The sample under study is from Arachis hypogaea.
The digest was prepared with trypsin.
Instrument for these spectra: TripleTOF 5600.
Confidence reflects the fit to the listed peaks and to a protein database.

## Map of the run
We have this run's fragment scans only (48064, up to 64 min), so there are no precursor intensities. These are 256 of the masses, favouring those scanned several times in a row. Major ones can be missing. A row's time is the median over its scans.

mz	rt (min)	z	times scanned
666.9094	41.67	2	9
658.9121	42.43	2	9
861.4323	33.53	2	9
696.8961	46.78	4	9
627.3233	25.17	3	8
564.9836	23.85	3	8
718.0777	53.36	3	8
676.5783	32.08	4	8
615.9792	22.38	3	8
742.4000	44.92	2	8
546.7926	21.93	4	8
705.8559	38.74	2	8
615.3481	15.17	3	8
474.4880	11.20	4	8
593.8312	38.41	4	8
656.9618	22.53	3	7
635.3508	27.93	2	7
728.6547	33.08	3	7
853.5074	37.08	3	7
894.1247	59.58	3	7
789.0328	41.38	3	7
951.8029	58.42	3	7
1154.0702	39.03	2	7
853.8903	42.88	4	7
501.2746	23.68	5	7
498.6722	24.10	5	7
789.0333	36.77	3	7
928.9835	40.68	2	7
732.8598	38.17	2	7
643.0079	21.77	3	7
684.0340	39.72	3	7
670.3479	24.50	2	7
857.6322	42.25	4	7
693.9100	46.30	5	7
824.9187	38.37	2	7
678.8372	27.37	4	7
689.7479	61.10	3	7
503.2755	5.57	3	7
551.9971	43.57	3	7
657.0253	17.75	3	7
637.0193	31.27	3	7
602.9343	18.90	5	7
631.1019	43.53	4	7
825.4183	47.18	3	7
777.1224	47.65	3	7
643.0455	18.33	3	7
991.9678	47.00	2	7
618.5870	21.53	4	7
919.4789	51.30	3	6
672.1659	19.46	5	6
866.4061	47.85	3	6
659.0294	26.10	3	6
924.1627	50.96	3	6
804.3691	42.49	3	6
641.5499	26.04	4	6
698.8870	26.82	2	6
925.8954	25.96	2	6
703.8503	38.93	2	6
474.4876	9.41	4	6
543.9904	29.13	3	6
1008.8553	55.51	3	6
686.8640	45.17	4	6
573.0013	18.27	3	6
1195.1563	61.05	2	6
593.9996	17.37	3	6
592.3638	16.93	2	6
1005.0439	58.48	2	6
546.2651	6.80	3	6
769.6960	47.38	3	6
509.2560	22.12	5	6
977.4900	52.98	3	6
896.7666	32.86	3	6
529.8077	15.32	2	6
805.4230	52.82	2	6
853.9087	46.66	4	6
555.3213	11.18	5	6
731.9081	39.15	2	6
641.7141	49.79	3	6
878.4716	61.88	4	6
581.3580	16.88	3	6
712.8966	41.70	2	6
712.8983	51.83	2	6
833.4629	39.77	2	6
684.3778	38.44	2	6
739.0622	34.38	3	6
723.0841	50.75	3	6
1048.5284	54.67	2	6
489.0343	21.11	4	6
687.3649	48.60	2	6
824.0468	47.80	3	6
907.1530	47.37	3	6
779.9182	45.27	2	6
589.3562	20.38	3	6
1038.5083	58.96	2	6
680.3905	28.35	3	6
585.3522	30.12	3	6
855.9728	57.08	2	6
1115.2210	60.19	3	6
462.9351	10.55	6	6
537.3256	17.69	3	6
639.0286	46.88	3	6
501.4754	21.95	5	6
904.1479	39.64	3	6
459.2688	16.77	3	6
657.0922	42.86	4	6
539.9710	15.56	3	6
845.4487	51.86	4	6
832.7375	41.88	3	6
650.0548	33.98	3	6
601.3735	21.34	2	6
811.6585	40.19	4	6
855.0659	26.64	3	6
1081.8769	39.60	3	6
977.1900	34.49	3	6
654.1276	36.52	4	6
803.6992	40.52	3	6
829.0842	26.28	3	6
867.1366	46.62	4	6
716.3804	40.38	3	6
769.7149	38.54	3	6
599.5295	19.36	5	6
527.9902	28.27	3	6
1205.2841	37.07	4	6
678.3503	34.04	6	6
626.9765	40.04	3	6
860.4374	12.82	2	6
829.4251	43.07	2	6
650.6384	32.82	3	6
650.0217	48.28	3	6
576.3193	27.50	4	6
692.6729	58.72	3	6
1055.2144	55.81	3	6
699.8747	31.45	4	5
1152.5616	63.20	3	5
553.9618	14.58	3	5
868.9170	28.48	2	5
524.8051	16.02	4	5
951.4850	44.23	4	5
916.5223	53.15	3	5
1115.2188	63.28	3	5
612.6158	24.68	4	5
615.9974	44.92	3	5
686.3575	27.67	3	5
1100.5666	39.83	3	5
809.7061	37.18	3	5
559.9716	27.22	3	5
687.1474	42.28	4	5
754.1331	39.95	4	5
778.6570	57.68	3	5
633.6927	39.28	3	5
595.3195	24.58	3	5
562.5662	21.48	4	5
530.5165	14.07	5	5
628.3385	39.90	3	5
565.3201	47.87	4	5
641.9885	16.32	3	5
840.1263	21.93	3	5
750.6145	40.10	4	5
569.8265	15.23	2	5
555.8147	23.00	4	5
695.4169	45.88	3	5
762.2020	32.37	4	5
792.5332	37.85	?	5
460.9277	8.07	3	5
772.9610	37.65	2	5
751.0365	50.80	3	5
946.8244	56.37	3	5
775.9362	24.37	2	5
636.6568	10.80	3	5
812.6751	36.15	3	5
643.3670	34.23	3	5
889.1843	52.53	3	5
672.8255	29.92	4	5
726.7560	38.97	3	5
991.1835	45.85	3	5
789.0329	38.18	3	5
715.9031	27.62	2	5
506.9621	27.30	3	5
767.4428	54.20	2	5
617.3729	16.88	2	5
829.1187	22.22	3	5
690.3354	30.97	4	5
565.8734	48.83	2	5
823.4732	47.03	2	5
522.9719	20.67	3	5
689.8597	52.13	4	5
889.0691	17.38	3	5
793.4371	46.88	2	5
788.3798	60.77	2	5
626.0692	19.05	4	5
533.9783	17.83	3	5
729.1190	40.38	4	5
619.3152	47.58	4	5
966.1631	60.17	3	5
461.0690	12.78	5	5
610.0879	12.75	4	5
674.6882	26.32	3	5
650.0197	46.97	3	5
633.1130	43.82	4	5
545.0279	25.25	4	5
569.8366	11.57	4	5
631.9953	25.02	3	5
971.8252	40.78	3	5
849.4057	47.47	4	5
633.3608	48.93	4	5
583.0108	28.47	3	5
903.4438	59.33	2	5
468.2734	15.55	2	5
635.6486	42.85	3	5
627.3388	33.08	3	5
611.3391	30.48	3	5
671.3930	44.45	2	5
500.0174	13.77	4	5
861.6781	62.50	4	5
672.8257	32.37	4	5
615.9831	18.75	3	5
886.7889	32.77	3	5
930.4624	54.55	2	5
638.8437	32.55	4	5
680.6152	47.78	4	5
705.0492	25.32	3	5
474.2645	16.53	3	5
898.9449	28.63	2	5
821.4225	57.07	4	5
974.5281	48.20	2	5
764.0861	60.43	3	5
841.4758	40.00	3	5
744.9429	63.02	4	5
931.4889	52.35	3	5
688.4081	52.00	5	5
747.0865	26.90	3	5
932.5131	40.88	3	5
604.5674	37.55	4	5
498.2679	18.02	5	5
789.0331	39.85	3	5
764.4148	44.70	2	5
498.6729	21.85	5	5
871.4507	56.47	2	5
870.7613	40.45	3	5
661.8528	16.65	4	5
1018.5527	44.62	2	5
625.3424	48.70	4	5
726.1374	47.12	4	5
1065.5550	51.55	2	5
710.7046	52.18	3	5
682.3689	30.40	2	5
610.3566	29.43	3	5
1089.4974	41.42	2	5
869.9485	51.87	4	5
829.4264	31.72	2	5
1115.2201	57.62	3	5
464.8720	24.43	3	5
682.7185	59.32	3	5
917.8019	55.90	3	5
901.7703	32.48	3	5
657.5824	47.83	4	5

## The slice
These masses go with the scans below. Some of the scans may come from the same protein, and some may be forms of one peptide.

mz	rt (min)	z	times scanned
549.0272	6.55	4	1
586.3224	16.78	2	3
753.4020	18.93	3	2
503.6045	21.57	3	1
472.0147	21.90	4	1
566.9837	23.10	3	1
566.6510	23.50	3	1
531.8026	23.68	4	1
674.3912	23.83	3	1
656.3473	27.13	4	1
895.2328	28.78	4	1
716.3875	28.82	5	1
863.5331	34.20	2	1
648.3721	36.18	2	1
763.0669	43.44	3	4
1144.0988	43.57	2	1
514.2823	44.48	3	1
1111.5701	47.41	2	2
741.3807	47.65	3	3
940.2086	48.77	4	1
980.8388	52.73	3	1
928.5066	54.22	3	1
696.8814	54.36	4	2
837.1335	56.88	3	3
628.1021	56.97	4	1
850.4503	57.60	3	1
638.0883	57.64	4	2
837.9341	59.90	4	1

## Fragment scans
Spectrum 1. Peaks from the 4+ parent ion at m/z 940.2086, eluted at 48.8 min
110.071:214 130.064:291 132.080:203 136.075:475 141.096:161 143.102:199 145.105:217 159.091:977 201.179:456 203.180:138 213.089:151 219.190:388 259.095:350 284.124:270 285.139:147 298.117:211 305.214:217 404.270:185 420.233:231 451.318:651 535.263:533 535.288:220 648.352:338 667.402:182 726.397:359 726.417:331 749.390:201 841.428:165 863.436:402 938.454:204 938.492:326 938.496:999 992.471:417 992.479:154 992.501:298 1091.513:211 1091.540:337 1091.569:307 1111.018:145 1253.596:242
Candidate sequences:
  (itraq8)-DDLTNEVLTDGWFHTGDVGEWQPDGSMK(itraq8) (highly likely, 90%)
Annotated peaks: H immonium 110.071, W immonium 159.091, b1 420.233, y1 451.318, b2 535.263, b3 648.352, y4 726.417, b4 749.390, y5 841.428, b5 863.436, y6 938.492, b6 992.479, b7 1091.540, b17^2+ 1111.018, b20^2+ 1253.596

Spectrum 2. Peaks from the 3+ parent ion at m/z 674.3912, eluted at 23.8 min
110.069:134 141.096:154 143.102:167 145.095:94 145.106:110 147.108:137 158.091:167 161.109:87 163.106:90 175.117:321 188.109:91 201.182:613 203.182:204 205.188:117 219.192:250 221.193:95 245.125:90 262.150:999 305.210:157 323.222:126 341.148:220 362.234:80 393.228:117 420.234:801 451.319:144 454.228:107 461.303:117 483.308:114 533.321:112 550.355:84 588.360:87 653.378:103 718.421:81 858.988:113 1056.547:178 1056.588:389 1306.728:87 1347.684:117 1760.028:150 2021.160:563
Candidate sequences:
  (itraq8)-DLK(itraq8)PENLLLDSR (highly likely, 90%)
Annotated peaks: y1-17 158.091, y1 175.117, y2-17 245.125, y2 262.150, intact tag 305.210, b1 420.234, internal-PENL 454.228, b3^2+ 483.308, b2 533.321, b6^2+ 653.378, y9 1056.547, b10 1760.028, parent 2021.160

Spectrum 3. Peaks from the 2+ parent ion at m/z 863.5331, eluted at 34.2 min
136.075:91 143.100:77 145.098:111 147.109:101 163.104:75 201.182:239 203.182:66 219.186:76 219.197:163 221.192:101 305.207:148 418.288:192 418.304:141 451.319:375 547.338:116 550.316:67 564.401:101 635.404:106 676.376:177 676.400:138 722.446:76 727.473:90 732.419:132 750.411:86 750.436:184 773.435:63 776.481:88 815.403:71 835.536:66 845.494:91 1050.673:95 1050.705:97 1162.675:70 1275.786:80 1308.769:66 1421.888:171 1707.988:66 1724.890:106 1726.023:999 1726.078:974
Candidate sequences:
  (itraq8)-IEEPILYIK(itraq8) (almost certain, 99%)
Annotated peaks: Y immonium 136.075, b1 418.304, y1 451.319, b2 547.338, y2 564.401, b3 676.376, y3 727.473, b4 773.435, y6 1050.673, b7 1162.675, y8 1308.769

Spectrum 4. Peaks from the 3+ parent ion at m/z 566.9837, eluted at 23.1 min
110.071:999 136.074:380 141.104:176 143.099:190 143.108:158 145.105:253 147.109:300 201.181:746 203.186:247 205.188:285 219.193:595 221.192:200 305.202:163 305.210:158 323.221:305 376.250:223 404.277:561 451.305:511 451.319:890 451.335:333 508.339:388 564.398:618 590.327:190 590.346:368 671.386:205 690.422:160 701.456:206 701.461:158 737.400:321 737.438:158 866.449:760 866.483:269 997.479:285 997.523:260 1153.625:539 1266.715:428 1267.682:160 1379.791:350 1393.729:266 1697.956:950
Candidate sequences:
  (itraq8)-VGEFEMHLK(itraq8) selected as M+1 (almost certain, 99%)
Annotated peaks: H immonium 110.071, intact tag 305.210, b1 404.277, y1 451.319, y2 564.398, b3 590.346, y3 701.461, b4 737.400, b5 866.449, b6 997.479

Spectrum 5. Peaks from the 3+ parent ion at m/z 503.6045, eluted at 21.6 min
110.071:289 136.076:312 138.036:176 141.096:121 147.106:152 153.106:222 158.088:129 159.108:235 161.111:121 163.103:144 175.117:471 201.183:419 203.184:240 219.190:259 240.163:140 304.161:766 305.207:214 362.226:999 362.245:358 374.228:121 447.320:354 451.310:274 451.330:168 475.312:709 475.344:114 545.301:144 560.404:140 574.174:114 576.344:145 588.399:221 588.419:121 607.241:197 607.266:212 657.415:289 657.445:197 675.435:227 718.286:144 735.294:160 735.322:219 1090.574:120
Candidate sequences:
  (itraq8)-GLLSVQGMDER (almost certain, 99%)
Annotated peaks: y1 175.117, y2 304.161, b1 362.226, a2 447.320, b2 475.312, a3 560.404, b3 588.399, y5 607.241, b4-18 657.415, b4 675.435, y6-17 718.286, y6 735.322

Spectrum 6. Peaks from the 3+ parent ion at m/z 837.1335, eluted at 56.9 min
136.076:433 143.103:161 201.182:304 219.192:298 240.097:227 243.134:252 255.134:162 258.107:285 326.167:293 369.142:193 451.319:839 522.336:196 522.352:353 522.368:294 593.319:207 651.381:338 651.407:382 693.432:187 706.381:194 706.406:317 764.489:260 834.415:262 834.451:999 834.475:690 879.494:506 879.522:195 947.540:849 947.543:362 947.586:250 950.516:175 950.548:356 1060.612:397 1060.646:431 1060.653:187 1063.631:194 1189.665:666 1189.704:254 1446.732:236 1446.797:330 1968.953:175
Candidate sequences:
  (itraq8)-GSSGLQLLEQELADLEAK(itraq8) (almost certain, 99%)
Annotated peaks: internal-EQ-18 240.097, internal-LE 243.134, internal-EQ 258.107, y1 451.319, y2 522.352, b4 593.319, y3 651.407, b5 706.406, y4 764.489, b6 834.451, y5 879.522, b7 947.543, y6 950.548, b8 1060.646, y7 1063.631, b9 1189.665, b11 1446.797

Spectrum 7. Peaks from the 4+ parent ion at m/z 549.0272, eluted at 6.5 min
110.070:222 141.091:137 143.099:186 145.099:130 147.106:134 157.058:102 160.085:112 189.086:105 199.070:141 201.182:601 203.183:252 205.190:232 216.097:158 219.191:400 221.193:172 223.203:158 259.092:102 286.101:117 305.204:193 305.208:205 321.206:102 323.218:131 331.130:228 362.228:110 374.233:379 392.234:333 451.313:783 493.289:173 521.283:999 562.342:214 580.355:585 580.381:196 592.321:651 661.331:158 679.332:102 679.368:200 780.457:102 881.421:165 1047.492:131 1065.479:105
Candidate sequences:
  (itraq8)-SEASSDTTSQDSLEK(itraq8) (highly likely, 90%)
Annotated peaks: intact tag 305.208, b1 392.234, y1 451.313, a2 493.289, b2 521.283, y2-18 562.342, y2 580.355, b3 592.321, b4-18 661.331, b6 881.421, b8-18 1065.479

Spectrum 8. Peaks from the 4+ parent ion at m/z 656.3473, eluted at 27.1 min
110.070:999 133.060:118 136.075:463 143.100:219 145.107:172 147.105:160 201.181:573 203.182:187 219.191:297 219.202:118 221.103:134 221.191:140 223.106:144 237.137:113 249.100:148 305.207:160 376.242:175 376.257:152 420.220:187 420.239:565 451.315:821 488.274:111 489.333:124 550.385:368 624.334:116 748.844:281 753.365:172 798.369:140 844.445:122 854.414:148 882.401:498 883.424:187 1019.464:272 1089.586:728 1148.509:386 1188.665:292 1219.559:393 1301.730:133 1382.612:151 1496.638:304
Candidate sequences:
  (itraq8)-DFGEEHEAYNVVLQHVK(itraq8) (almost certain, 99%)
Annotated peaks: H immonium 110.070, Y immonium 136.075, y7^3+ 376.242, b1 420.239, y1 451.315, y2 550.385, b3 624.334, b10^2+ 748.844, b4 753.365, b11^2+ 798.369, a5 854.414, b5 882.401, b6 1019.464, b7 1148.509, b8 1219.559, b9 1382.612, b10 1496.638

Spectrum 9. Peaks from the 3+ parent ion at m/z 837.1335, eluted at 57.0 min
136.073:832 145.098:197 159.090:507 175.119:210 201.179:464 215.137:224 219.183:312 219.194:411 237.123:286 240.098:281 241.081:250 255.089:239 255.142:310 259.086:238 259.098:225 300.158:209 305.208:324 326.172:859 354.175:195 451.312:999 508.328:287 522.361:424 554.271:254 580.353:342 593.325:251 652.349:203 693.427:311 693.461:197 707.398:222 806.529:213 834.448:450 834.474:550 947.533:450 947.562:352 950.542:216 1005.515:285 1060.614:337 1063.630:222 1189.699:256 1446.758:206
Same precursor as scan 6 and at about the same time. Recurring here: that scan's b4, b7, y1, y2, y6 and y7.
Candidate sequences:
  (itraq8)-GSSGLQLLEQELADLEAK(itraq8) (highly likely, 90%)
Annotated peaks: y1 451.312, y2 522.361, b4 593.325, y9-17^2+ 652.349, b6 834.474, b7 947.533, y6 950.542, b8 1060.614, y7 1063.630, b11 1446.758

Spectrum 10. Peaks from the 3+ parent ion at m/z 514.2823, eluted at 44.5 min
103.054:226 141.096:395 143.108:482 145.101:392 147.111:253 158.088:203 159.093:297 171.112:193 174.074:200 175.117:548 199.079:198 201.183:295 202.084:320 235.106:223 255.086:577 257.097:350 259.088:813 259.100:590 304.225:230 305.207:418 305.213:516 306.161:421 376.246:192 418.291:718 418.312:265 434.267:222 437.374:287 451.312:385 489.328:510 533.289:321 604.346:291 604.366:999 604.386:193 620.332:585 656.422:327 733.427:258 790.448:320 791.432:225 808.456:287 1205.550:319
Candidate sequences:
  (itraq8)-IADFGLSNIMR (almost certain, 99%)
Annotated peaks: y1 175.117, intact tag 305.213, y2 306.161, b1 418.291, b2 489.328, y4 533.289, b3 604.366, b4-18 733.427, b5-18 790.448, b5 808.456

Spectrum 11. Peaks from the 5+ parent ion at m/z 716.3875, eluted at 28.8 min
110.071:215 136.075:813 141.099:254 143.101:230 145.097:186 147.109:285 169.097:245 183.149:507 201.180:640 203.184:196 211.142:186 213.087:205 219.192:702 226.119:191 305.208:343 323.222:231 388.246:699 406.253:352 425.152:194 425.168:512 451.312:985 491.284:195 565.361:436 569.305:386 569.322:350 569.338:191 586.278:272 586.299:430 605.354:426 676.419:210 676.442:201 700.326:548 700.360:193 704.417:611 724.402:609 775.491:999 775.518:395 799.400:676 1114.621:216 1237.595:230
Candidate sequences:
  (itraq8)-TYPEGYK(itraq8)PPDDPISEYQTIPLNK(itraq8) (highly likely, 90%)
Annotated peaks: Y immonium 136.075, intact tag 305.208, y4^2+ 388.246, b1 406.253, y1 451.312, y2 565.361, b2 569.322, b7^2+ 724.402, y4 775.491

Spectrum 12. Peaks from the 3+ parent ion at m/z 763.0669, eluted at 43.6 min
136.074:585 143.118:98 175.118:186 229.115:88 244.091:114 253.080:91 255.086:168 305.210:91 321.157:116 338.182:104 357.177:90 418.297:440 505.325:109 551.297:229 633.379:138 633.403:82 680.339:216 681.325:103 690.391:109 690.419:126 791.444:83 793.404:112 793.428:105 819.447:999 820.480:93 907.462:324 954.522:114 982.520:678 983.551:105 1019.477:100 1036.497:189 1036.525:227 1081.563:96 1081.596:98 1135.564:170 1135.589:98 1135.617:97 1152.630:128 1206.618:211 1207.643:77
Candidate sequences:
  (itraq8)-LSQGEYVAVENLENVYR (almost certain, 99%)
Annotated peaks: Y immonium 136.074, y1 175.118, internal-EN 244.091, y2-17 321.157, y2 338.182, internal-ENL 357.177, b1 418.297, b2 505.325, y4 551.297, b3 633.379, y5 680.339, b4 690.419, y6 793.428, b5 819.447, y7 907.462, a6 954.522, b6 982.520, y8-17 1019.477, y8 1036.497, b7 1081.596, y9 1135.564, b8-17 1135.589, b8 1152.630, y10 1206.618

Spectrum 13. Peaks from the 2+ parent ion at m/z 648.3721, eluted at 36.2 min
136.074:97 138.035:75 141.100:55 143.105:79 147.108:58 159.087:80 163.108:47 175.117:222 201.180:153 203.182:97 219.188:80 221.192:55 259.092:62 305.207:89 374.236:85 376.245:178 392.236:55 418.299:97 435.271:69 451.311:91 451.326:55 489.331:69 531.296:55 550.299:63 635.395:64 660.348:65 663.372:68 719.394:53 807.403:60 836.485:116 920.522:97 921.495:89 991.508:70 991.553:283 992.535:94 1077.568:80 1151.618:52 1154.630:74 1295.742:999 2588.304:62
Candidate sequences:
  (itraq8)-ALFEAWVR (almost certain, 99%)
Annotated peaks: W immonium 159.087, y1 175.117, b1 376.245, b2 489.331, y4 531.296, y5 660.348, y6 807.403, b5 836.485

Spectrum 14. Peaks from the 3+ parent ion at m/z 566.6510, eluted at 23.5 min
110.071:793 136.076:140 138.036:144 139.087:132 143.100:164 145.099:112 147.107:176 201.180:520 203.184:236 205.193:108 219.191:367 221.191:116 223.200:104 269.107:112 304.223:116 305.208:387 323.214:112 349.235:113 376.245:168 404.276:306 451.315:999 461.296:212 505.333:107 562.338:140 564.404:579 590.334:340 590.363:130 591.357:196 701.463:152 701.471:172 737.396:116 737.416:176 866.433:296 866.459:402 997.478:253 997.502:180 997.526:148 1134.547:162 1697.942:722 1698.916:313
Candidate sequences:
  (itraq8)-VGEFEMHLK(itraq8) (almost certain, 99%)
Annotated peaks: H immonium 110.071, internal-MH 269.107, b1 404.276, y1 451.315, b2 461.296, y2 564.404, b3 590.334, y3 701.463, b4 737.416, b5 866.459, b6 997.502, b7 1134.547, parent 1697.942

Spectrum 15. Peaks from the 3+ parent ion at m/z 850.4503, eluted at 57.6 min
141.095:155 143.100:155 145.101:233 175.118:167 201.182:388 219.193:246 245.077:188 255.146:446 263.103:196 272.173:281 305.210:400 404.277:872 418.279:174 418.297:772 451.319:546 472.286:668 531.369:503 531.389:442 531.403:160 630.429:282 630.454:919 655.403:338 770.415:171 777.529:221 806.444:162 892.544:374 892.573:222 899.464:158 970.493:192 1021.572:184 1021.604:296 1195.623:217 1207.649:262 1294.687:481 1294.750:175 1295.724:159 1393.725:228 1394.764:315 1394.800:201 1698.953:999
Candidate sequences:
  (itraq8)-ILVFDEADQMLAEDGFK(itraq8) (almost certain, 99%)
Annotated peaks: b1 418.297, y1 451.319, b2 531.389, b3 630.454, y3 655.403, b4 777.529, b5 892.544, y5 899.464, b6 1021.572, b8 1207.649

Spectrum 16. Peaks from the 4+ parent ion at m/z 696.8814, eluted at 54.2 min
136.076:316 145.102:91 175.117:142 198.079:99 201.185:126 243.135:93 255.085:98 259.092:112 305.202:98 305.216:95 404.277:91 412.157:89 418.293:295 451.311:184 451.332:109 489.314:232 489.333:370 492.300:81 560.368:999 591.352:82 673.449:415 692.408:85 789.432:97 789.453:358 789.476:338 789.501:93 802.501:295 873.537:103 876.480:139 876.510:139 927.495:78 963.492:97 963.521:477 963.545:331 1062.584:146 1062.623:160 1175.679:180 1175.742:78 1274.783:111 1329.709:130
Candidate sequences:
  (itraq8)-LAALEASGNN(deam)TYVLVSSPTVGLFR (less likely, 35%)
  (itraq8)-LAALEASGN(deam)NTYVLVSSPTVGLFR (less likely, 35%)
  (itraq8)-LAALEASGNNTYVLVSSPTVGLFR selected as M+1 (less likely, 15%)
Annotated peaks (first sequence): Y immonium 136.076, y1 175.117, internal-LE 243.135, b1 418.293, b2 489.333, y4 492.300, b3 560.368, y5 591.352, b4 673.449, y6 692.408, y7 789.453, b5 802.501, b6 873.537, y8 876.480, y9 963.521, y10 1062.584, y11 1175.679, b11-18 1329.709

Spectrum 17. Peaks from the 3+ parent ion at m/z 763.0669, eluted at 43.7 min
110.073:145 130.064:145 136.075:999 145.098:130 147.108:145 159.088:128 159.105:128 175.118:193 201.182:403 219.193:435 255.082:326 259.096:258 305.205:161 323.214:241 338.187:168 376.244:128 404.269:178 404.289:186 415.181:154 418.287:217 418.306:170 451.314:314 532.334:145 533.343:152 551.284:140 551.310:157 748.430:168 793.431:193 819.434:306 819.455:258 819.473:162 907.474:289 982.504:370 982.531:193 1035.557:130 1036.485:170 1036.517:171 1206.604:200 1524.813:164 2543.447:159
The same precursor as scan 12 and at about the same time. Recurring here: that scan's b6, y1, y2, y4, y6, y7, y8 and y10.
Candidate sequences:
  (itraq8)-LSQGEYVAVENLENVYR (almost certain, 99%)
Annotated peaks: Y immonium 136.075, y1 175.118, y2 338.187, y4 551.284, y6 793.431, b5 819.455, y7 907.474, b6 982.504, y8 1036.517, y10 1206.604

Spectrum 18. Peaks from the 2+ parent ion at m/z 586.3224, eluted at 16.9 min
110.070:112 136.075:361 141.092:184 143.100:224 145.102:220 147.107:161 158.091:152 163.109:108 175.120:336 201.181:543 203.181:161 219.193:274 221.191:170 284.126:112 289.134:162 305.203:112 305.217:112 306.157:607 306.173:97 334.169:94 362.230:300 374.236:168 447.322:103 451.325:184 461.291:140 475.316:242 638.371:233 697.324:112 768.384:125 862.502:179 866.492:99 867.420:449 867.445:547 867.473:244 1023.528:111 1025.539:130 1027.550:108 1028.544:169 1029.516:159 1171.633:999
Candidate sequences:
  (itraq8)-GLYVEMR (highly likely, 95%)
Annotated peaks: Y immonium 136.075, y1-17 158.091, y1 175.120, y2-17 289.134, y2 306.157, b1 362.230, a2 447.322, b2 475.316, b3 638.371, y5 697.324, b5 866.492, parent 1171.633

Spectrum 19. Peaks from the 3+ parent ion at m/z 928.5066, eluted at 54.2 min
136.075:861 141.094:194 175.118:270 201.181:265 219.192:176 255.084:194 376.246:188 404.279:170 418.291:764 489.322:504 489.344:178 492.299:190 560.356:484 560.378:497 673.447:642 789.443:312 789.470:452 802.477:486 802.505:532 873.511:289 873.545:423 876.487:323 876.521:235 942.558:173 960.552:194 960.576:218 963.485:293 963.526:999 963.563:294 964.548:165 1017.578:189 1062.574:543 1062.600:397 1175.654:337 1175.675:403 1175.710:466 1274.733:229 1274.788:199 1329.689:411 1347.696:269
Candidate sequences:
  (itraq8)-LAALEASGNNTYVLVSSPTVGLFR (almost certain, 99%)
Annotated peaks: Y immonium 136.075, y1 175.118, b1 418.291, y4 492.299, b3 560.378, b4 673.447, y7 789.470, b5 802.505, b6 873.545, y8 876.487, b7-18 942.558, b7 960.576, y9 963.526, b8 1017.578, y10 1062.600, y11 1175.675, y12 1274.733, b11-17 1329.689

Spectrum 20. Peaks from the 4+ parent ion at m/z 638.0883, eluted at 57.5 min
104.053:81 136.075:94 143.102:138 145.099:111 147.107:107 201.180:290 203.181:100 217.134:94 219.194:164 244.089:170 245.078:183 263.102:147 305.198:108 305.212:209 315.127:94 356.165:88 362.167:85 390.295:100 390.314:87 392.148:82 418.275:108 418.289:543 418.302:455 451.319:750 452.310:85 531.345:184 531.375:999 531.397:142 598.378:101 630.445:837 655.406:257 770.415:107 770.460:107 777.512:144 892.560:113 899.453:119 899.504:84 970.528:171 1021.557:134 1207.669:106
Same neutral mass as scan 15, in a different charge state and at about the same time. Shared peaks include scan 15's b1, b3, b4, b5, b8, y1 and y3.
Candidate sequences:
  (itraq8)-ILVFDEADQMLAEDGFK(itraq8) (almost certain, 99%)
Annotated peaks: M immonium 104.053, internal-DE 245.078, internal-FD 263.102, intact tag 305.212, internal-ADQ 315.127, a1 390.295, internal-FDE 392.148, b1 418.302, y1 451.319, b2 531.375, y2 598.378, b3 630.445, y3 655.406, b4 777.512, b5 892.560, y6 970.528, b8 1207.669

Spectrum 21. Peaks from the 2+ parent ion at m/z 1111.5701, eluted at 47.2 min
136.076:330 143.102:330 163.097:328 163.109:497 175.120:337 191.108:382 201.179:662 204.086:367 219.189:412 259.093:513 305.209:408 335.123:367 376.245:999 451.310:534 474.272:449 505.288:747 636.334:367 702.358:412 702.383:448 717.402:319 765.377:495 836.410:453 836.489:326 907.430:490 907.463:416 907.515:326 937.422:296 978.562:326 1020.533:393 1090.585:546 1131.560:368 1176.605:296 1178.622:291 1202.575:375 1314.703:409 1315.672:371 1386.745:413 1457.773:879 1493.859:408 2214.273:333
Candidate sequences:
  (itraq8)-AEMEAALASLNDVELEGR (almost certain, 99%)
Annotated peaks: y1 175.120, b1 376.245, y4 474.272, b2 505.288, b3 636.334, y6 702.383, b4 765.377, b5 836.410, b6 907.463, b7 1020.533, y10 1131.560, b9 1178.622, y12 1315.672, y13 1386.745, y14 1457.773

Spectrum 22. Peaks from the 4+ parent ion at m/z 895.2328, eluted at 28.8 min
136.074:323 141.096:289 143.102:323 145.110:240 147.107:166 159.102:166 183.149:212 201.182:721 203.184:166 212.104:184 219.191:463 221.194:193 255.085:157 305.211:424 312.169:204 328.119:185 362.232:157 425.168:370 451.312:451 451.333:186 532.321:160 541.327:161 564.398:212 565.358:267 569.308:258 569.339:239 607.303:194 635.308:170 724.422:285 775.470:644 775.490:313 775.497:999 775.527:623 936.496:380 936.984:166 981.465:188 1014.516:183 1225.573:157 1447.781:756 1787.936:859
Same neutral mass as scan 11, at another charge and at about the same time. The peaks in common include scan 11's y1, y2 and y4.
Candidate sequences:
  (itraq8)-TYPEGYK(itraq8)PPDDPISEYQTIPLNK(itraq8) (about even, 60%)
  none of these (about even, 40%)
Annotated peaks: Y immonium 136.074, intact tag 305.211, internal-PPDD 425.168, y1 451.312, a2 541.327, y2 565.358, y4 775.497, b11^2+ 936.496, b7 1447.781

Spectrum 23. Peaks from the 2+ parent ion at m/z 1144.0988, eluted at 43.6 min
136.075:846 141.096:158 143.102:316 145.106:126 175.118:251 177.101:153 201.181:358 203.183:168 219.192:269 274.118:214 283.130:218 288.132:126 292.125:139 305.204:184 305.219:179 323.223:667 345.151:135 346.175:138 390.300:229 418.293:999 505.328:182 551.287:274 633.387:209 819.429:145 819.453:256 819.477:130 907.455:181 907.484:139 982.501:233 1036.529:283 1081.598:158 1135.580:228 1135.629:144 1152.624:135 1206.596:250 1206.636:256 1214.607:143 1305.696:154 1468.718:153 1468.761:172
Same neutral mass as scan 12, at another charge and at about the same time. The peaks in common include scan 12's b6, b7, b8, y1, y4, y7, y9 and y10.
Candidate sequences:
  (itraq8)-LSQGEYVAVENLENVYR (almost certain, 99%)
Annotated peaks: Y immonium 136.075, y1 175.118, a1 390.300, b1 418.293, b2 505.328, y4 551.287, b3 633.387, b5 819.453, y7 907.455, b6 982.501, b7 1081.598, y9 1135.580, b8 1152.624, y10 1206.596, y11 1305.696, y12 1468.761

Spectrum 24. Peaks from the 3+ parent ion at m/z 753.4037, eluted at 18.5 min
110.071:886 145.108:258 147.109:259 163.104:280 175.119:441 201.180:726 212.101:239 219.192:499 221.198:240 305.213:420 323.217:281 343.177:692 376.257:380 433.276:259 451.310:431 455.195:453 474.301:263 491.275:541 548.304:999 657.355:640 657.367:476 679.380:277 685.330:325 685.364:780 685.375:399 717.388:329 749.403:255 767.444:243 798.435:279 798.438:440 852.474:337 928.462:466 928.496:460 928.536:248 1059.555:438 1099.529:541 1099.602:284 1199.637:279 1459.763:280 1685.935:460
Candidate sequences:
  (itraq8)-AN(deam)GHIFNVGNPNNEVTVR selected as M+1 (about even, 60%)
  none of these (about even, 40%)
Annotated peaks: H immonium 110.071, y1 175.119, internal-NP 212.101, intact tag 305.213, b4^2+ 343.177, b1 376.257, y4 474.301, b2 491.275, b3 548.304, b4 685.364, y6 717.388, b5 798.438, y8 928.496, b7 1059.555, y10 1099.529

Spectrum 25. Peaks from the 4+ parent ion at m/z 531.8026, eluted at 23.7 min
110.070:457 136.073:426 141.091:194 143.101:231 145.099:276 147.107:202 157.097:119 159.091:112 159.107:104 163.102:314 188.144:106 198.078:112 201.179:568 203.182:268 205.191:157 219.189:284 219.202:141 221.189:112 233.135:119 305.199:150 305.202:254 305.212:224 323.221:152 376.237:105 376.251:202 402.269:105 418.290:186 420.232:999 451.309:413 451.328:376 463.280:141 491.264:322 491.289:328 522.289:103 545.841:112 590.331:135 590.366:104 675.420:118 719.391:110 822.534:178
Candidate sequences:
  (itraq8)-DAVEDSITWPVRK(itraq8) (highly likely, 90%)
Annotated peaks: W immonium 159.091, intact tag 305.212, y4^2+ 402.269, b1 420.232, a2 463.280, y6^2+ 545.841, b4 719.391

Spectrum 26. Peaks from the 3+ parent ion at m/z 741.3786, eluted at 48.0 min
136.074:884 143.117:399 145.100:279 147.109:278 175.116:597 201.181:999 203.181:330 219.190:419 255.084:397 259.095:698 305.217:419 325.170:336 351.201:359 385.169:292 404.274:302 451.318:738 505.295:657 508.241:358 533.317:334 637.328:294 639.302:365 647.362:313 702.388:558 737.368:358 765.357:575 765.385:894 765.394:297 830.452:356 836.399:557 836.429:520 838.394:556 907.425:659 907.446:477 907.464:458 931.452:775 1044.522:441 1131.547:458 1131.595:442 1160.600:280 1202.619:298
Same neutral mass as scan 21, at another charge. Shared peaks include scan 21's b2, b4, b5, b6, y1, y6 and y10.
Candidate sequences:
  (itraq8)-AEMEAALASLNDVELEGR (almost certain, 99%)
Annotated peaks: y1 175.116, b2 505.295, y6 702.388, b4 765.385, b5 836.399, b6 907.446, y8 931.452, y9 1044.522, y10 1131.547, b9-18 1160.600, y11 1202.619

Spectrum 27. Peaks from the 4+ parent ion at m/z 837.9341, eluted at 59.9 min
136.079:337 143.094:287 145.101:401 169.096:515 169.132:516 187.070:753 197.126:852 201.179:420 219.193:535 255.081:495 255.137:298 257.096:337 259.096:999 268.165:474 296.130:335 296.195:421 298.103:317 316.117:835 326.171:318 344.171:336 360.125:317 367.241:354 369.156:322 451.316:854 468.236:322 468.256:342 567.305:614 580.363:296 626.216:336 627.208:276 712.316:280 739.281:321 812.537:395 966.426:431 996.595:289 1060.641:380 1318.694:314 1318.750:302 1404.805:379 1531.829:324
Candidate sequences:
  (ac)-SGEEAPVVAAEPVAPAIGEPM(ox)DIM(ox)TALQLVLR (about even, 60%)
  none of these (about even, 40%)
Annotated peaks: b2 187.070, b3-18 298.103, b3 316.117, b7 712.316, y7 812.537

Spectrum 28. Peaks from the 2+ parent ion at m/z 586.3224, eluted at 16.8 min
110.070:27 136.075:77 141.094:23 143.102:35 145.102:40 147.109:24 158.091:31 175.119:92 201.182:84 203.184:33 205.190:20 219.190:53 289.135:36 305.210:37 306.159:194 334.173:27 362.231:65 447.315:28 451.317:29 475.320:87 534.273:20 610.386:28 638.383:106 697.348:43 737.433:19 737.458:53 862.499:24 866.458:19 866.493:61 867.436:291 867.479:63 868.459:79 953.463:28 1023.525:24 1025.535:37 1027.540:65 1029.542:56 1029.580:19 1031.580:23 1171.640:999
The same precursor as scan 18 and at about the same time. The peaks in common include scan 18's b1, b2, b3, b5, y1 and y2.
Candidate sequences:
  (itraq8)-GLYVEMR (almost certain, 98%)
Annotated peaks: Y immonium 136.075, y1-17 158.091, y1 175.119, y2-17 289.135, y2 306.159, b1 362.231, a2 447.315, b2 475.320, y4 534.273, a3 610.386, b3 638.383, b4 737.458, b5 866.493, parent 1171.640

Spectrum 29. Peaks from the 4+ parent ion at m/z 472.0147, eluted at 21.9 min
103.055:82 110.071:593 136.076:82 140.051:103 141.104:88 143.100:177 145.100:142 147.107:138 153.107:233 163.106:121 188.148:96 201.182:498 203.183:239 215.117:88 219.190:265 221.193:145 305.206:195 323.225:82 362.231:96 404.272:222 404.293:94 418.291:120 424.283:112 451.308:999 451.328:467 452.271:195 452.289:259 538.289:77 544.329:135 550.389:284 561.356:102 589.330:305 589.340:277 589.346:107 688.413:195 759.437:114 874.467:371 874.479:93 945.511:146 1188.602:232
Candidate sequences:
  (itraq8)-FHVADAENFVK(itraq8) (almost certain, 99%)
Annotated peaks: H immonium 110.071, a1 424.283, b1 452.289, y2 550.389, a2 561.356, b2 589.340, b3 688.413, b4 759.437, b5 874.467, b6 945.511, b8 1188.602

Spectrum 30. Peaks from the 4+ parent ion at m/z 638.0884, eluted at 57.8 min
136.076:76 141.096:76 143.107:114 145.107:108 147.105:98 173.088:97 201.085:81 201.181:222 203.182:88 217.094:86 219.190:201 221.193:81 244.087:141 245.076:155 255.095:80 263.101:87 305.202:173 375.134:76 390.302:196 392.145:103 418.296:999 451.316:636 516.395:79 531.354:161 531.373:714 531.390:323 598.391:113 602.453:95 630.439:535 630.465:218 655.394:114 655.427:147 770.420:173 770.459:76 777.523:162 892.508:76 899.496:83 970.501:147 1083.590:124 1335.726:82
Same precursor as scan 20 and at about the same time. The peaks in common include that scan's b1, b2, b3, b4, y1, y2 and y3.
Candidate sequences:
  (itraq8)-ILVFDEADQMLAEDGFK(itraq8) (almost certain, 99%)
Annotated peaks: internal-EA 201.085, internal-DE 245.076, internal-FD 263.101, internal-DQM 375.134, a1 390.302, internal-FDE 392.145, b1 418.296, y1 451.316, b2 531.373, y2 598.391, a3 602.453, b3 630.439, y3 655.394, y4 770.420, b4 777.523, y6 970.501, y7 1083.590, b9 1335.726

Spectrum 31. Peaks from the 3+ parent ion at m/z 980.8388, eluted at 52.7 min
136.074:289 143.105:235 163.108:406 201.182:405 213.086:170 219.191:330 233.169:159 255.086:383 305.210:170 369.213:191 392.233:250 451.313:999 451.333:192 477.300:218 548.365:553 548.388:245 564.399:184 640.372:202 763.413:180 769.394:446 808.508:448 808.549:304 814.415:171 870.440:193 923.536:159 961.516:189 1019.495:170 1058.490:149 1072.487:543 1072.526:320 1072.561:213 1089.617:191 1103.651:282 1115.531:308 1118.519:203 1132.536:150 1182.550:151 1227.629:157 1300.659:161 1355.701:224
Candidate sequences:
  (itraq8)-TAYETSDITSVMDGELDPFIK(itraq8) (highly likely, 90%)
Annotated peaks: Y immonium 136.074, intact tag 305.210, y1 451.313, b2 477.300, y2 564.399, b3 640.372, b4 769.394, y4 808.508, b5 870.440, y5 923.536, b7 1072.526

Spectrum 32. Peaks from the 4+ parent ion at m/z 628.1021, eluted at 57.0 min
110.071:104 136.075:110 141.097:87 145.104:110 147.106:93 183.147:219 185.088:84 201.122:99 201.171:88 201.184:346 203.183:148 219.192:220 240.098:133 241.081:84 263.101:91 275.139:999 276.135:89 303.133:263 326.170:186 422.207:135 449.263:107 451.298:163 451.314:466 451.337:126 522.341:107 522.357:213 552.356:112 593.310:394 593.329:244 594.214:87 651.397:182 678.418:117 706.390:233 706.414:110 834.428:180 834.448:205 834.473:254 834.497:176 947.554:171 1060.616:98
The same neutral mass as scan 6, at another charge and at about the same time. Shared peaks include that scan's b4, b5, b7, y1, y2 and y3.
Candidate sequences:
  (itraq8)-GSSGLQLLEQELADLEAK(itraq8) (almost certain, 99%)
Annotated peaks: b2 449.263, y1 451.314, y2 522.357, b4 593.329, y3 651.397, b5 706.414, b6 834.473, b7 947.554, b8 1060.616

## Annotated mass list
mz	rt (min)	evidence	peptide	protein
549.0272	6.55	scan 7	(itraq8)-SEASSDTTSQDSLEK(itraq8)	Lipoyl-binding domain-containing protein (A0A444X1X5)
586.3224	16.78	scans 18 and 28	(itraq8)-GLYVEMR	RNA helicase (A0A445E6Z9)
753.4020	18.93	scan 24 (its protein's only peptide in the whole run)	(itraq8)-AN(deam)GHIFNVGNPNNEVTVR selected as M+1 (uncertain)	UDP-glucuronate decarboxylase (A0A445BW80), if the peptide is right (rests on one peptide)
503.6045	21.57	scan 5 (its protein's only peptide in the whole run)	(itraq8)-GLLSVQGMDER	CobW C-terminal domain-containing protein (A0A445BDU1) (rests on one peptide)
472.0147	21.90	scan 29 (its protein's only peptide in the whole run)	(itraq8)-FHVADAENFVK(itraq8)	GB1/RHD3-type G domain-containing protein (A0A445BP95) (rests on one peptide)
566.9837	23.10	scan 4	(itraq8)-VGEFEMHLK(itraq8) selected as M+1	Lipoyl-binding domain-containing protein (A0A444X1X5)
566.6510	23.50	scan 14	(itraq8)-VGEFEMHLK(itraq8)	Lipoyl-binding domain-containing protein (A0A444X1X5)
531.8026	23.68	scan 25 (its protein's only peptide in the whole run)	(itraq8)-DAVEDSITWPVRK(itraq8)	Synaptotagmin (A0A445EMS9) (rests on one peptide)
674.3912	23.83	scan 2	(itraq8)-DLK(itraq8)PENLLLDSR	non-specific serine/threonine protein kinase (A0A444ZPV8)
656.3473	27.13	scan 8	(itraq8)-DFGEEHEAYNVVLQHVK(itraq8)	40S ribosomal protein S12 (A0A444XBV0)
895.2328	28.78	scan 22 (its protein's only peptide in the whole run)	(itraq8)-TYPEGYK(itraq8)PPDDPISEYQTIPLNK(itraq8) (uncertain)	MPN domain-containing protein (A0A445C072), if the peptide is right (rests on one peptide)
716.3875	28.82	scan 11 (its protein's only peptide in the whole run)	(itraq8)-TYPEGYK(itraq8)PPDDPISEYQTIPLNK(itraq8)	MPN domain-containing protein (A0A445C072) (rests on one peptide)
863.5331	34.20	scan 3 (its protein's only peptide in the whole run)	(itraq8)-IEEPILYIK(itraq8)	PCI domain-containing protein (A0A444WVK7) (rests on one peptide)
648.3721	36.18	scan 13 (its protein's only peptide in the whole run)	(itraq8)-ALFEAWVR	Pentacotripeptide-repeat region of PRORP domain-containing protein (A0A444Z526) (rests on one peptide)
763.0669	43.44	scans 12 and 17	(itraq8)-LSQGEYVAVENLENVYR	Long-chain-fatty-acid--CoA ligase (A0A445D6G5)
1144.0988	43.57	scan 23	(itraq8)-LSQGEYVAVENLENVYR	Long-chain-fatty-acid--CoA ligase (A0A445D6G5)
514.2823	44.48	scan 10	(itraq8)-IADFGLSNIMR	non-specific serine/threonine protein kinase (A0A444ZPV8)
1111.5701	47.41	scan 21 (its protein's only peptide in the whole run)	(itraq8)-AEMEAALASLNDVELEGR	29 kDa ribonucleoprotein A (A0A444XCU1) (rests on one peptide)
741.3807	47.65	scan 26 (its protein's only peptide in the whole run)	(itraq8)-AEMEAALASLNDVELEGR	29 kDa ribonucleoprotein A (A0A444XCU1) (rests on one peptide)
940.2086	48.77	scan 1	(itraq8)-DDLTNEVLTDGWFHTGDVGEWQPDGSMK(itraq8)	Long-chain-fatty-acid--CoA ligase (A0A445D6G5)
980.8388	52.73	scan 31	(itraq8)-TAYETSDITSVMDGELDPFIK(itraq8)	Prokaryotic-type class I peptide chain release factors domain-containing protein (A0A445DCM6)
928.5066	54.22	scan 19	(itraq8)-LAALEASGNNTYVLVSSPTVGLFR	Lipoyl-binding domain-containing protein (A0A444X1X5)
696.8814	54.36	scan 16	(itraq8)-LAALEASGNN(deam)TYVLVSSPTVGLFR (uncertain)	Lipoyl-binding domain-containing protein (A0A444X1X5)
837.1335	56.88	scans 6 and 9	(itraq8)-GSSGLQLLEQELADLEAK(itraq8)	Prokaryotic-type class I peptide chain release factors domain-containing protein (A0A445DCM6)
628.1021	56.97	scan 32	(itraq8)-GSSGLQLLEQELADLEAK(itraq8)	Prokaryotic-type class I peptide chain release factors domain-containing protein (A0A445DCM6)
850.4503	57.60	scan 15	(itraq8)-ILVFDEADQMLAEDGFK(itraq8)	RNA helicase (A0A445E6Z9)
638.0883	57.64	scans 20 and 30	(itraq8)-ILVFDEADQMLAEDGFK(itraq8)	RNA helicase (A0A445E6Z9)
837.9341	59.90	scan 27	(ac)-SGEEAPVVAAEPVAPAIGEPM(ox)DIM(ox)TALQLVLR (uncertain)	a variant or close relative of 40S ribosomal protein S12 (A0A444XBV0), if the peptide is right

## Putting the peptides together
- Scans 1, 12, 17 and 23: 2 peptides of Long-chain-fatty-acid--CoA ligase (Ahy_A05g024709, A0A445D6G5). These scans cover residues 497-524 and 535-551 of its 674 residues.
- Scans 2 and 10: 2 peptides of non-specific serine/threonine protein kinase (Ahy_B04g073221, A0A444ZPV8). These scans cover residues 558-569 and 574-584 of its 925 residues.
- Scans 4, 7, 14, 16 and 19: 3 peptides of Lipoyl-binding domain-containing protein (Ahy_B10g102348, A0A444X1X5). These scans cover residues 78-92, 124-132 and 192-215 of its 289 residues.
- Scans 6, 9, 31 and 32: 2 peptides of Prokaryotic-type class I peptide chain release factors domain-containing protein (Ahy_A04g017987, A0A445DCM6). These scans cover residues 104-121 and 438-458 of its 475 residues.
- Scans 15, 18, 20, 28 and 30: 2 peptides of RNA helicase (Ahy_A02g005555, A0A445E6Z9). These scans cover residues 143-149 and 279-295 of its 538 residues.